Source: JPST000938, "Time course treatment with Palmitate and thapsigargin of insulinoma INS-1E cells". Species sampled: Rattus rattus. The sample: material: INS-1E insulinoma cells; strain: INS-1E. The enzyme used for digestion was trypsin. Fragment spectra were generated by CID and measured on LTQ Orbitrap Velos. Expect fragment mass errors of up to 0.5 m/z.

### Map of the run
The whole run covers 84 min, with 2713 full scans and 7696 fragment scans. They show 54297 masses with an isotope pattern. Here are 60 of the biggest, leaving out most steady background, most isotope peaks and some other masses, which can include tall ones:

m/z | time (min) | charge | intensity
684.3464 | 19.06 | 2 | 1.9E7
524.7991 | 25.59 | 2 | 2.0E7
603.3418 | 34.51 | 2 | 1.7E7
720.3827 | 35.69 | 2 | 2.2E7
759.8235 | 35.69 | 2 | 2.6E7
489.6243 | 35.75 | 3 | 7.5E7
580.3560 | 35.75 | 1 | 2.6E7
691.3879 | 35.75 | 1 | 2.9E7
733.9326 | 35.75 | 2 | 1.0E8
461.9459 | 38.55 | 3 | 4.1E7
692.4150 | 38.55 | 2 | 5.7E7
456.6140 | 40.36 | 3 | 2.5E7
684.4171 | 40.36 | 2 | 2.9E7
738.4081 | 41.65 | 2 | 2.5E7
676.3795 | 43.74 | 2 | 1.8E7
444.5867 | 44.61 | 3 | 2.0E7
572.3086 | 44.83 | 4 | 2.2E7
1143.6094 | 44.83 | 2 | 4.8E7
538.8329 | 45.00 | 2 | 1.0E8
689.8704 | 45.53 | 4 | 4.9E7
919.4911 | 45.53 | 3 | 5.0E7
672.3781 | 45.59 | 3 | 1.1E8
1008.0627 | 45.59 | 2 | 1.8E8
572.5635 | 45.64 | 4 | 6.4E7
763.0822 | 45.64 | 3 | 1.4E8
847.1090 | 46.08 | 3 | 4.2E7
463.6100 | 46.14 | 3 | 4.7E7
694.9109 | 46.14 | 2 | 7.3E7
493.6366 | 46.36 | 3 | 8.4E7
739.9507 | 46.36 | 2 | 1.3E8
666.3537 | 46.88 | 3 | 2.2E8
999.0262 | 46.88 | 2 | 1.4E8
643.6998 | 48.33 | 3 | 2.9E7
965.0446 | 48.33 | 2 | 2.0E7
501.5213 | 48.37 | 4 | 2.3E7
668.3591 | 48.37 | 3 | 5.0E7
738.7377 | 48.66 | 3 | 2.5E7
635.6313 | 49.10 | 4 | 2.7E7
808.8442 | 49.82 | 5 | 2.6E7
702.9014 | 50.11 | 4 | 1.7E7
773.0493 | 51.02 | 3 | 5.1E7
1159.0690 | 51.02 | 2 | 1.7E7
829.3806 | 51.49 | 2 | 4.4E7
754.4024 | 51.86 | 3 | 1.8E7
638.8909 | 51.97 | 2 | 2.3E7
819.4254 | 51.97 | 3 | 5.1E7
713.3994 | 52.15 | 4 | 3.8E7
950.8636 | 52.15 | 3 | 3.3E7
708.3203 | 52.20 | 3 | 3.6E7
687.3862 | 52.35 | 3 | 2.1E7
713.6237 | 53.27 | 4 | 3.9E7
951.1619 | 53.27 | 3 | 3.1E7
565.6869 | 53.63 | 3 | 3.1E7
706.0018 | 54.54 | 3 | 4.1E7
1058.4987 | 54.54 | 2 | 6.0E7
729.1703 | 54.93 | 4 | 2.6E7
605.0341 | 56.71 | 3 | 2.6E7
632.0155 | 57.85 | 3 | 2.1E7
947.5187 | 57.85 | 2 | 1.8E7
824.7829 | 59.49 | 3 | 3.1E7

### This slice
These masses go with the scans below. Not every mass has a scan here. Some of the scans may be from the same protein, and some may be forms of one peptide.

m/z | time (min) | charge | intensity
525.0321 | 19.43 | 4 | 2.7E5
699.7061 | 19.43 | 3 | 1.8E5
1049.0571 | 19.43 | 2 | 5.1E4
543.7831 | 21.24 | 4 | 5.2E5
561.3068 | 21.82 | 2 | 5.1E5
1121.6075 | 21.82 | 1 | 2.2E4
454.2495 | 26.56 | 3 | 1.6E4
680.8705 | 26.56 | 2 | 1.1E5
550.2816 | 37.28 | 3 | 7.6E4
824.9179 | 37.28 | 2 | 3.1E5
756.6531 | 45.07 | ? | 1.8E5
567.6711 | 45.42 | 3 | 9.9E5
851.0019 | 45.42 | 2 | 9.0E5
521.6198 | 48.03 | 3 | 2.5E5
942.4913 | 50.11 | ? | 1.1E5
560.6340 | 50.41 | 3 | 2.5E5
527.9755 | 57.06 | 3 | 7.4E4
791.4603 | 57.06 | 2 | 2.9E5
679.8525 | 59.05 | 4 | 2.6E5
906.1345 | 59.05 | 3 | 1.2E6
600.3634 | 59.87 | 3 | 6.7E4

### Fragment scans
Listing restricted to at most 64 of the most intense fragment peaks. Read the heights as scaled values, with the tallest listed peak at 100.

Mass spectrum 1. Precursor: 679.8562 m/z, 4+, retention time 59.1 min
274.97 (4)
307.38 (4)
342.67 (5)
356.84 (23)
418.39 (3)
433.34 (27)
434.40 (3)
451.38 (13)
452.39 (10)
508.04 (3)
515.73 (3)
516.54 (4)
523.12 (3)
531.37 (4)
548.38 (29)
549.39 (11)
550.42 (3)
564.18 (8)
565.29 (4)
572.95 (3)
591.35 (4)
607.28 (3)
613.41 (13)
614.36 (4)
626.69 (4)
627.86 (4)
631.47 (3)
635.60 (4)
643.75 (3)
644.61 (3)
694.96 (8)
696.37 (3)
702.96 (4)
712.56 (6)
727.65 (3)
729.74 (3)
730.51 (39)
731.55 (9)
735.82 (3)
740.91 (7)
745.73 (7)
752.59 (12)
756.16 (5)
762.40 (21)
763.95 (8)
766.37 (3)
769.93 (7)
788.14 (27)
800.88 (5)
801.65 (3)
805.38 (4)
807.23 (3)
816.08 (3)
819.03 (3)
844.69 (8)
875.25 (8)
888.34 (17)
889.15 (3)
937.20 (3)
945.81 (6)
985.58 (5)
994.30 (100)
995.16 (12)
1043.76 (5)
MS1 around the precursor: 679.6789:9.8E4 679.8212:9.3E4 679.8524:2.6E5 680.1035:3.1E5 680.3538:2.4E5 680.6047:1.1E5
Fragment matches:
994.30: y17^2+
730.51: b4
788.14: y13^2+
433.34: b1
762.40: y20^3+
888.34: y15^2+
613.41: y10^2+ or b3-H2O
752.59: y12^2+
731.55: b4 iso1
694.96: y11^2+
1043.76: y18^2+
607.28: y4
631.47: b3
434.40: b1 iso1
Assignment: [+304.2054]-QPTVPDSLADYITAAYVEM[+15.9949]RR (confidence 90%)
Protein: DNA replication licensing factor MCM7 (Mcm7, A6KSS8, Rattus norvegicus)

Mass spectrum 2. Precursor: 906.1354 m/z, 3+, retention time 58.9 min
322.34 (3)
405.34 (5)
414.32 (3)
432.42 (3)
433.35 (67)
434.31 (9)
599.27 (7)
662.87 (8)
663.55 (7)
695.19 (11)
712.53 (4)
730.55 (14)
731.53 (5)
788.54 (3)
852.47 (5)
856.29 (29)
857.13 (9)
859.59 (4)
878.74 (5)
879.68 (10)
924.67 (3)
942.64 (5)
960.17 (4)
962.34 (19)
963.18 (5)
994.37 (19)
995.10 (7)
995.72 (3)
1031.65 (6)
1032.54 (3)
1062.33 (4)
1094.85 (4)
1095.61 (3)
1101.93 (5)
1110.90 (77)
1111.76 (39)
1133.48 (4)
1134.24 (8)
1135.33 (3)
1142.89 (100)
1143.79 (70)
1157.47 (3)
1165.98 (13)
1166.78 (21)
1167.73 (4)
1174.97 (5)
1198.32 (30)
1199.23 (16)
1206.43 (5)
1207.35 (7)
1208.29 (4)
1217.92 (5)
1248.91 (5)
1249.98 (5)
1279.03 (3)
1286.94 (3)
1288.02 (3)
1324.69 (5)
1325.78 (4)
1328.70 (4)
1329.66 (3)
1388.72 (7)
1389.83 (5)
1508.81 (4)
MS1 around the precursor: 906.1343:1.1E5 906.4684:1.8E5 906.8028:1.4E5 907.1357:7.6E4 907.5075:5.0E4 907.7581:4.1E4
The same neutral mass as scan 1, at another charge and at about the same time. The peaks in common include scan 1's b1, b4, y11^2+ and y17^2+.
Fragment matches:
1142.89: y20^2+
1110.90: b18-H2O^2+
433.35: b1
994.37: y17^2+
730.55: b4
695.19: y11^2+
434.31: b1 iso1
1388.72: y11
942.64: b6
405.34: a1
731.53: b4 iso1
1389.83: y11 iso1
852.47: y6-NH3
712.53: b4-H2O
1328.70: b10
1329.66: b10 iso1
Assignment: [+304.2054]-QPTVPDSLADYITAAYVEM[+15.9949]RR (confidence 90%)
Protein: DNA replication licensing factor MCM7 (Mcm7, A6KSS8, Rattus norvegicus)

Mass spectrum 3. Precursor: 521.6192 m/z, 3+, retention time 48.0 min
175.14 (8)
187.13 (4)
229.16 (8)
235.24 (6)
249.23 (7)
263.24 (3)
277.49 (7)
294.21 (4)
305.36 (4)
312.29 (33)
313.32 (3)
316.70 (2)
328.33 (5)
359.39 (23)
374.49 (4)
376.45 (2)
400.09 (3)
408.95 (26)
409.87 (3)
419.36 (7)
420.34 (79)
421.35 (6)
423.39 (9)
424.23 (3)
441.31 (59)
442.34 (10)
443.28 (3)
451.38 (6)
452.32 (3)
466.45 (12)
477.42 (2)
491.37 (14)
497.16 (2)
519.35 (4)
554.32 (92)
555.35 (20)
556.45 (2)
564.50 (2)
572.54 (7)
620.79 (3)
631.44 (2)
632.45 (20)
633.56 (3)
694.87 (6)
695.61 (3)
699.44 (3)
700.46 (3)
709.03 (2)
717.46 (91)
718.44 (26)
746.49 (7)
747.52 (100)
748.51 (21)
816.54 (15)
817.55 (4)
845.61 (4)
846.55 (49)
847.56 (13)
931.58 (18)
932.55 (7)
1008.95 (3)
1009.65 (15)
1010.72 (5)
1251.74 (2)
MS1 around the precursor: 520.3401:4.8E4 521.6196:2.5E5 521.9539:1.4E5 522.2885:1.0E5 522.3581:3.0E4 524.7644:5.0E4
Fragment matches:
747.52: b4
554.32: y4
717.46: y5
420.34: b1
441.31: y3
846.55: b5
312.29: y2
408.95: y6^2+
718.44: y5 iso1
359.39: y5^2+
748.51: b4 iso1
555.35: y4 iso1
632.45: b3
931.58: y7
1009.65: b6
816.54: y6
491.37: a2
847.56: b5 iso1
466.45: y7^2+
442.34: y3 iso1
423.39: y3-H2O
175.14: y1
932.55: y7 iso1
572.54: y9^2+
694.87: b9^2+
421.35: b1 iso1
1010.72: b6 iso1
294.21: y2-H2O
817.55: y6 iso1
519.35: b2
633.56: b3 iso1
699.44: y5-H2O
424.23: y3-H2O iso1
1251.74: b8
Assignment: [+304.2054]-DVLDVYIEHR (confidence 99%)
Protein: DNA replication licensing factor MCM7 (Mcm7, A6KSS8, Rattus norvegicus)

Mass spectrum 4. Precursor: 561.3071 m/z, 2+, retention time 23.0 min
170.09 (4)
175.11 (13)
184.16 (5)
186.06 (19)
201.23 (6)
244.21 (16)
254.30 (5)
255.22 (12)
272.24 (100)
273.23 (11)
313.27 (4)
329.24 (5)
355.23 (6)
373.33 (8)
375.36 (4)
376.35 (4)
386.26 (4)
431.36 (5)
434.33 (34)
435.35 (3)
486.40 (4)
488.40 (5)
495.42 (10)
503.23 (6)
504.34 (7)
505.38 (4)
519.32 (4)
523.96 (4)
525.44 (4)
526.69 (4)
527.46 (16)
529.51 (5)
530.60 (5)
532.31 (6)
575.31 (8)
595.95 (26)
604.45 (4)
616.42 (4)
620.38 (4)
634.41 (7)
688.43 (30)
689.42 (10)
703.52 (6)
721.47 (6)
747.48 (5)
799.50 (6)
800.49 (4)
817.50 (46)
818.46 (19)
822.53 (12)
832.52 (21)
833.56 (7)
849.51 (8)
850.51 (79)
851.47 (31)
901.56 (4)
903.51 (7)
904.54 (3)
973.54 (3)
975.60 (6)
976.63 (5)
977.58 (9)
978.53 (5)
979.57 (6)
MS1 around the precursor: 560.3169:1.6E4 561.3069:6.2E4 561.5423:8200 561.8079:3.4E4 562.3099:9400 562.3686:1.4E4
Fragment matches:
272.24: y2
850.51: b5
434.33: b1
851.47: b5 iso1
688.43: y6
832.52: b5-H2O
175.11: y1
255.22: y2-NH3
822.53: a5
689.42: y6 iso1
575.31: y5
833.56: b5-H2O iso1
634.41: b3
721.47: b4
703.52: b4-H2O
254.30: y2-H2O
488.40: y4
529.51: b2-H2O
616.42: b3-H2O
519.32: a2
435.35: b1 iso1
Assignment: [+304.2054]-ELSSEPR (confidence 99%)
Protein: Microtubule-associated protein 1A (Map1a, P34926, Rattus norvegicus)

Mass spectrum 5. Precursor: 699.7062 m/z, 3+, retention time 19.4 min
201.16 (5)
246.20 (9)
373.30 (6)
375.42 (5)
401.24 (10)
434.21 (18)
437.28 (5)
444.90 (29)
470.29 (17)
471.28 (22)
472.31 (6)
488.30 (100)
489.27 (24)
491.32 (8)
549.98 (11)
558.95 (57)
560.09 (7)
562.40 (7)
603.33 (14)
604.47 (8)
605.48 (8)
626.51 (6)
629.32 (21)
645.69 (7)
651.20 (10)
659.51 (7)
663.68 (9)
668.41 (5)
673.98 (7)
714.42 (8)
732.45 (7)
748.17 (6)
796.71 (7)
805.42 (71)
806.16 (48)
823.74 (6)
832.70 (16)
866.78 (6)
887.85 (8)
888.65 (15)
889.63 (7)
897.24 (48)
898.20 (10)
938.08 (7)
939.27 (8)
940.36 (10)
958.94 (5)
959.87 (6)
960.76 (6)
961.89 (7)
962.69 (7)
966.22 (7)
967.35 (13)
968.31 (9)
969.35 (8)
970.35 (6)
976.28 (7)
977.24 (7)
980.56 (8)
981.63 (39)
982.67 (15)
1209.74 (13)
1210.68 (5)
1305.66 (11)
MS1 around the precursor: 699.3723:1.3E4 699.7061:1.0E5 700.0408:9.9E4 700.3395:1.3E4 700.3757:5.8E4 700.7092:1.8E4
Fragment matches:
488.30: y4
805.42: b8^2+
558.95: y9^2+
981.63: b3
444.90: y7^2+
489.27: y4 iso1
471.28: y4-NH3
434.21: b1
470.29: y4-H2O
832.70: y11^2+
982.67: b3 iso1
603.33: y5
1209.74: b5
491.32: b3^2+
605.48: b5^2+
714.42: y6-H2O
732.45: y6
748.17: b7^2+
472.31: y4-NH3 iso1
1210.68: b5 iso1
Assignment: [+304.2054]-EK[+304.2054]DLDREDQGQR (confidence 99%)
Protein: Microtubule-associated protein 1A (Map1a, P34926, Rattus norvegicus)

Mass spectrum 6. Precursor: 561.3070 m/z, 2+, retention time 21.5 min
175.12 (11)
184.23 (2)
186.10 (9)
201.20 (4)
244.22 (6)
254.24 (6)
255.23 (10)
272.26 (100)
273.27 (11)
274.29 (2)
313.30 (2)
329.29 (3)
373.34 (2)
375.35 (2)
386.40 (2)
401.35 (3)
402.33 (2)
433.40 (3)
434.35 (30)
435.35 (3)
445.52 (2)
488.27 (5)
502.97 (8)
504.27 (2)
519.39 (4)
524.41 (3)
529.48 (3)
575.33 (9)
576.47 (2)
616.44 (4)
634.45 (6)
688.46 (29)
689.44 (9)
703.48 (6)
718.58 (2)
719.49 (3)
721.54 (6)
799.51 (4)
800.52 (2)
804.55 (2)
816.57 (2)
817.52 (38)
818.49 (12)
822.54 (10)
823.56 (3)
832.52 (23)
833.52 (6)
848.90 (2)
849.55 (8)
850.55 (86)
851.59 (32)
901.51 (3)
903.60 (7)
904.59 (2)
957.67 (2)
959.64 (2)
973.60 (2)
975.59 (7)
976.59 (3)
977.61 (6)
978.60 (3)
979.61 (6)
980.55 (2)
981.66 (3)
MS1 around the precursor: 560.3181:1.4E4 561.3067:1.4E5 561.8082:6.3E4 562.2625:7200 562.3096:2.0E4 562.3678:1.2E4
The same precursor as scan 4, but 2 min earlier. Shared peaks include that scan's b3, b4, b5, y1, y2, y4, y5 and y6.
Fragment matches:
272.26: y2
850.55: b5
851.59: b5 iso1
434.35: b1
688.46: y6
832.52: b5-H2O
175.12: y1
255.23: y2-NH3
822.54: a5
689.44: y6 iso1
575.33: y5
703.48: b4-H2O
833.52: b5-H2O iso1
254.24: y2-H2O
634.45: b3
721.54: b4
488.27: y4
519.39: a2
616.44: b3-H2O
435.35: b1 iso1
401.35: y3
529.48: b2-H2O
576.47: y5 iso1
Assignment: [+304.2054]-ELSSEPR (confidence 99%)
Protein: Microtubule-associated protein 1A (Map1a, P34926, Rattus norvegicus)

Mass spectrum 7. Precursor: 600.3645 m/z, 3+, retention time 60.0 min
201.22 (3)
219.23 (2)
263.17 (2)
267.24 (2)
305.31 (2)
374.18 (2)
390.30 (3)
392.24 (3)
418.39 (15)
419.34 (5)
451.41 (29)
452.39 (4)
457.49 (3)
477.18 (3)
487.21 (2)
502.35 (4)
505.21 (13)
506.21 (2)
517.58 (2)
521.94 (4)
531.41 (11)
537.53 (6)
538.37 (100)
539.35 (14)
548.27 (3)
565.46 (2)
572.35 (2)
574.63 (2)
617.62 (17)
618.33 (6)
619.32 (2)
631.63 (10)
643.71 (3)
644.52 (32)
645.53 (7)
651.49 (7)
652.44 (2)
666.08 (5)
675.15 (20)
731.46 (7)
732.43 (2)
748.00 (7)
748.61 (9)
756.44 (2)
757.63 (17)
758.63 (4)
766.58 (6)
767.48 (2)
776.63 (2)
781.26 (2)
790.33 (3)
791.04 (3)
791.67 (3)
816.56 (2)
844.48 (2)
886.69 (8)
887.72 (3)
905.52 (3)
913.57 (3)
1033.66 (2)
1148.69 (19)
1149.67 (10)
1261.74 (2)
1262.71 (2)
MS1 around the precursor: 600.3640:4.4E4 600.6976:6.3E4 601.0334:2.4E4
Fragment matches:
538.37: y2
644.52: b3
451.41: y1
675.15: b9^2+
1148.69: b7
757.63: b4
418.39: b1
539.35: y2 iso1
531.41: b2
631.63: b8^2+
1149.67: b7 iso1
748.61: y4-H2O
886.69: b5
645.53: b3 iso1
651.49: y3
766.58: y4
419.34: b1 iso1
666.08: b9-H2O^2+
758.63: b4 iso1
521.94: y6^2+
452.39: y1 iso1
390.30: a1
887.72: b5 iso1
457.49: y5^2+
913.57: y5
1261.74: b8
652.44: y3 iso1
1033.66: b6
767.48: y4 iso1
1262.71: b8 iso1
Assignment: [+304.2054]-ILILEM[+15.9949]DISK[+304.2054] (confidence 99%)
Protein: Thyroid hormone receptor interactor 11 (Trip11, A0A8I5ZKA2, Rattus norvegicus)

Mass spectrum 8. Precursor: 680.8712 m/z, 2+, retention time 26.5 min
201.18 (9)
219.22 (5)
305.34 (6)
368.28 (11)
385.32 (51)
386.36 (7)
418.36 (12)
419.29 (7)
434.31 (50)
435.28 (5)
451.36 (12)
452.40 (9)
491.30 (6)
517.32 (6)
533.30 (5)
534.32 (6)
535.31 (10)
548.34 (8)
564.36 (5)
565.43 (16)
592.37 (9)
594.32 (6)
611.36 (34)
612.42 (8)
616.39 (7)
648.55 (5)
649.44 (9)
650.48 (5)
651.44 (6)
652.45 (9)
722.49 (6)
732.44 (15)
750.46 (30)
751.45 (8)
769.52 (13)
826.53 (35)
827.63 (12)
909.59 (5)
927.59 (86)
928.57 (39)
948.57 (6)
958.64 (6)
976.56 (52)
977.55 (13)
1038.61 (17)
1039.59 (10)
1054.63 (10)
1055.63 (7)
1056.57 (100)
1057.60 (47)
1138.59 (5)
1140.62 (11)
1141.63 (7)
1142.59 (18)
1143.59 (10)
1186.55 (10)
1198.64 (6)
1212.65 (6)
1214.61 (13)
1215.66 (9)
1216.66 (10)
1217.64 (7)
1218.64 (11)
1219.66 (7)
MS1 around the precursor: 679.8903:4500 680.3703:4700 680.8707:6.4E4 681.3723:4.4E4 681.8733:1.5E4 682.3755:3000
Fragment matches:
927.59: y9
976.56: b7
385.32: y3
434.31: b1
928.57: y9 iso1
826.53: y8
611.36: y5
750.46: b5
732.44: b5-H2O
977.55: b7 iso1
769.52: y7
827.63: y8 iso1
368.28: y3-NH3
535.31: b2
1186.55: b9
592.37: b3
612.42: y5 iso1
386.36: y3 iso1
722.49: a5
651.44: a4
958.64: b7-H2O
517.32: b2-H2O
948.57: a7
594.32: y5-NH3
435.28: b1 iso1
564.36: a3
909.59: y9-H2O
Assignment: [+304.2054]-ETGSAPEPIR (confidence 99%)
Protein: Inositol-trisphosphate 3-kinase B (Itpkb, P42335, Rattus norvegicus)

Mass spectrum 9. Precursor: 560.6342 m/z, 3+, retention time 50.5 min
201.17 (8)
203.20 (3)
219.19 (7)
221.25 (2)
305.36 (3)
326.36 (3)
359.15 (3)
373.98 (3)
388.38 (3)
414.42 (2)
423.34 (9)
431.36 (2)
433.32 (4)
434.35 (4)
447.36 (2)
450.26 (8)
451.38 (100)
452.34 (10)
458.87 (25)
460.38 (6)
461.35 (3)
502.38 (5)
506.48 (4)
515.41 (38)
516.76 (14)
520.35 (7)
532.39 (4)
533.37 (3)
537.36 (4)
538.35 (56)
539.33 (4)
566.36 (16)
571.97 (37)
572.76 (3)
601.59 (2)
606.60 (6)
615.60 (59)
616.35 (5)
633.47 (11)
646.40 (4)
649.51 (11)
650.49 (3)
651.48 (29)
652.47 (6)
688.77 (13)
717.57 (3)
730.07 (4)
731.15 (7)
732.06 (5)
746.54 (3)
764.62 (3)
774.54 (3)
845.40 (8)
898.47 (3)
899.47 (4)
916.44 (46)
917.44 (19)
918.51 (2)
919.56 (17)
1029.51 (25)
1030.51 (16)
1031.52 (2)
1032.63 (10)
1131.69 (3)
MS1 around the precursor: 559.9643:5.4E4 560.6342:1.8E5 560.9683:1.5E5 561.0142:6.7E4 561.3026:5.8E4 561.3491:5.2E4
Fragment matches:
515.41: b8^2+
571.97: b9^2+
1029.51: b8
1030.51: b8 iso1
516.76: y11^2+
649.51: y6
1032.63: y11
646.40: b3
717.57: b4
373.98: y7^2+
650.49: y6 iso1
388.38: y4
774.54: b5
Assignment: [+304.2054]-GQRAGGTPNM[+15.9949]AAAR via the M+2 peak (confidence 65%); [+304.2054]-GQRAGGTP[+15.9949]NMAAAR via the M+2 peak (confidence 10%)
Localization is not certain.
Protein: Sulfhydryl oxidase (Qsox2, D3ZP13, Rattus norvegicus), if the peptide is right

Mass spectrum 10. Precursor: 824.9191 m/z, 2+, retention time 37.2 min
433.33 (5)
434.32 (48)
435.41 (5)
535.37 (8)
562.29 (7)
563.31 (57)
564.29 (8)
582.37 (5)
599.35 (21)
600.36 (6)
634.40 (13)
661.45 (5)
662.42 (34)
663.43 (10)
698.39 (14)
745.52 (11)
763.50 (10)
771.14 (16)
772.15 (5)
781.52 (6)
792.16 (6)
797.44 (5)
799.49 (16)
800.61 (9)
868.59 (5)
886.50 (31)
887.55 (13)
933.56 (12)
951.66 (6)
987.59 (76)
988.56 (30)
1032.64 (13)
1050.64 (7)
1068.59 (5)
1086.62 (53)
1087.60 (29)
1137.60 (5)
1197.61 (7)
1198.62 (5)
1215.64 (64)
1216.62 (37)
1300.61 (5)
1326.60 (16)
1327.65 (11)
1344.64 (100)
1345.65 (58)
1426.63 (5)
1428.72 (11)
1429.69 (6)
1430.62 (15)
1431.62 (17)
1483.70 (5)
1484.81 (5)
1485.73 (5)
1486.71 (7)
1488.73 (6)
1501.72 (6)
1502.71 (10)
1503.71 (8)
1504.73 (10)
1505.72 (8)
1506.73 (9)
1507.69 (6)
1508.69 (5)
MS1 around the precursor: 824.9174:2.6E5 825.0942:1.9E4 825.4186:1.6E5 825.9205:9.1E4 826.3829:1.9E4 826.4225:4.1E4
Fragment matches:
987.59: y9
1215.64: y11
563.31: b2
1086.62: y10
434.32: b1
1216.62: y11 iso1
662.42: b3
886.50: y8
988.56: y9 iso1
1087.60: y10 iso1
599.35: y5
799.49: y7
698.39: y6
887.55: y8 iso1
634.40: a3
1032.64: b7-H2O
933.56: b6-H2O
745.52: b4-H2O
663.43: b3 iso1
763.50: b4
800.61: y7 iso1
535.37: a2
564.29: b2 iso1
1050.64: b7
1197.61: y11-H2O
951.66: b6
781.52: y7-H2O
600.36: y5 iso1
1137.60: b8
435.41: b1 iso1
1068.59: y10-H2O
868.59: y8-H2O
582.37: y5-NH3
Assignment: [+304.2054]-EEVTSTVSSSYR (confidence 99%)
Protein: Microtubule-associated protein 6 (Map6, Q63560, Rattus norvegicus)

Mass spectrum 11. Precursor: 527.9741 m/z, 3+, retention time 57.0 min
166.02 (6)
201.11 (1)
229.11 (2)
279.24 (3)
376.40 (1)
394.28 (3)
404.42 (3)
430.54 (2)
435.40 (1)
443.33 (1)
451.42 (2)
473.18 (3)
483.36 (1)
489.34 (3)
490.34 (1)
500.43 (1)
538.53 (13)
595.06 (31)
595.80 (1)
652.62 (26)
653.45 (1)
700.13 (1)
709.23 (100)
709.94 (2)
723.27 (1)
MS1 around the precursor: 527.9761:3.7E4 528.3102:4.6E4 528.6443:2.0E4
Fragment matches:
709.23: b10^2+
595.06: b8^2+
652.62: b9^2+
538.53: b7^2+
166.02: y1
394.28: y3
404.42: b1
279.24: y2
Assignment: [+304.2054]-VIVSRSEIDLF (confidence 99%)
Protein: Annexin A5 (Anxa5, P14668, Rattus norvegicus)

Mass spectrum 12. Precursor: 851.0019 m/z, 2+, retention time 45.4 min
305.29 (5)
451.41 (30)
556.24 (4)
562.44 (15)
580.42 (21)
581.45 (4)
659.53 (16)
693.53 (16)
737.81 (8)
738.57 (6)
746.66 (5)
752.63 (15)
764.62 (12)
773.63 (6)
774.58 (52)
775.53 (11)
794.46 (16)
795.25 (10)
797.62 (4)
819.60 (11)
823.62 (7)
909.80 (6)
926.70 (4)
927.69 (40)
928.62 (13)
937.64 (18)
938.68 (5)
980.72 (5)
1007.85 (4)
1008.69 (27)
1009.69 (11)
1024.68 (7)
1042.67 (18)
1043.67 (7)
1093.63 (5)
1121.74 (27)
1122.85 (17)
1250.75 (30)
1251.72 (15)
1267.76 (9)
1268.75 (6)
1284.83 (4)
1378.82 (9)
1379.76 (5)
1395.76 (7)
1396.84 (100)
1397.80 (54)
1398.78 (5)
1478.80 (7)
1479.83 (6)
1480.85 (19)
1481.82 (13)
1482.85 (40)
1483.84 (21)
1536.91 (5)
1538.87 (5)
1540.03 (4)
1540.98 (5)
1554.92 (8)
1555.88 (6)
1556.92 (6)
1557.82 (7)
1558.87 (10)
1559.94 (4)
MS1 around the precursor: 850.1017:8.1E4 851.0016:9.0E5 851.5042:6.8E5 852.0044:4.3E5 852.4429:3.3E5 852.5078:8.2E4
Fragment matches:
774.58: b4
927.69: y5
451.41: y1
1250.75: b8
1008.69: b6
1121.74: b7
580.42: y2
1042.67: y6
937.64: b5
1122.85: b7 iso1
659.53: b3
794.46: y8^2+
693.53: y3
562.44: y2-H2O
1251.72: b8 iso1
928.62: y5 iso1
764.62: y4
775.53: b4 iso1
1009.69: b6 iso1
1043.67: y6 iso1
1024.68: y6-H2O
938.68: b5 iso1
980.72: a6
581.45: y2 iso1
Assignment: [+42.0106]-ALK[+304.2054]DYAIEK[+304.2054] (confidence 99%)
Protein: DNA replication licensing factor MCM7 (Mcm7, A6KSS8, Rattus norvegicus)

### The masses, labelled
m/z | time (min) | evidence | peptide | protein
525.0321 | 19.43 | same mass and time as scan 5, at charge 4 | [+304.2054]-EK[+304.2054]DLDREDQGQR | Map1a
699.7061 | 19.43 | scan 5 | [+304.2054]-EK[+304.2054]DLDREDQGQR | Map1a
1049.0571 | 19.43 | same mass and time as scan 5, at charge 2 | [+304.2054]-EK[+304.2054]DLDREDQGQR | Map1a
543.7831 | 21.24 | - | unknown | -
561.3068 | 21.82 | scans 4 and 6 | [+304.2054]-ELSSEPR | Map1a
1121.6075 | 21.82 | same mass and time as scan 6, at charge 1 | [+304.2054]-ELSSEPR | Map1a
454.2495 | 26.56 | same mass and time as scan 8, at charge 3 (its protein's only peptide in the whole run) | [+304.2054]-ETGSAPEPIR | Itpkb (rests on one peptide)
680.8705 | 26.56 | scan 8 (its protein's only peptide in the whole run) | [+304.2054]-ETGSAPEPIR | Itpkb (rests on one peptide)
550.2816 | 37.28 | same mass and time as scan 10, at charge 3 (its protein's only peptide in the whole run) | [+304.2054]-EEVTSTVSSSYR | Map6 (rests on one peptide)
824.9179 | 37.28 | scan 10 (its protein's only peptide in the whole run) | [+304.2054]-EEVTSTVSSSYR | Map6 (rests on one peptide)
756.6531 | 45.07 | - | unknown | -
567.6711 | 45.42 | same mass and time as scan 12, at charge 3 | [+42.0106]-ALK[+304.2054]DYAIEK[+304.2054] | Mcm7
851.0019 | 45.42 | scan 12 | [+42.0106]-ALK[+304.2054]DYAIEK[+304.2054] | Mcm7
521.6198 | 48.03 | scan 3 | [+304.2054]-DVLDVYIEHR | Mcm7
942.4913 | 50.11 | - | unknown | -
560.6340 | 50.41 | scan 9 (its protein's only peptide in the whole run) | [+304.2054]-GQRAGGTPNM[+15.9949]AAAR via the M+2 peak (uncertain) | Qsox2, if the peptide is right (rests on one peptide)
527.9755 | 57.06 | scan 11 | [+304.2054]-VIVSRSEIDLF | Anxa5
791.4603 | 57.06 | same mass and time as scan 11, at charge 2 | [+304.2054]-VIVSRSEIDLF | Anxa5
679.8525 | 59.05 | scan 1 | [+304.2054]-QPTVPDSLADYITAAYVEM[+15.9949]RR | Mcm7
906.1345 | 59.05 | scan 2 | [+304.2054]-QPTVPDSLADYITAAYVEM[+15.9949]RR | Mcm7
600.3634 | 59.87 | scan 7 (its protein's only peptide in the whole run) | [+304.2054]-ILILEM[+15.9949]DISK[+304.2054] | Trip11 (rests on one peptide)

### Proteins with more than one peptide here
- Scans 1, 2, 3 and 12: 3 peptides of DNA replication licensing factor MCM7 (Mcm7, A6KSS8, Rattus norvegicus). These scans cover residues 2-10, 97-106 and 570-590 of its 719 residues.
- Scans 4, 5 and 6: 2 peptides of Microtubule-associated protein 1A (Map1a, P34926, Rattus norvegicus). These scans cover residues 497-503 and 1400-1411 of its 2774 residues.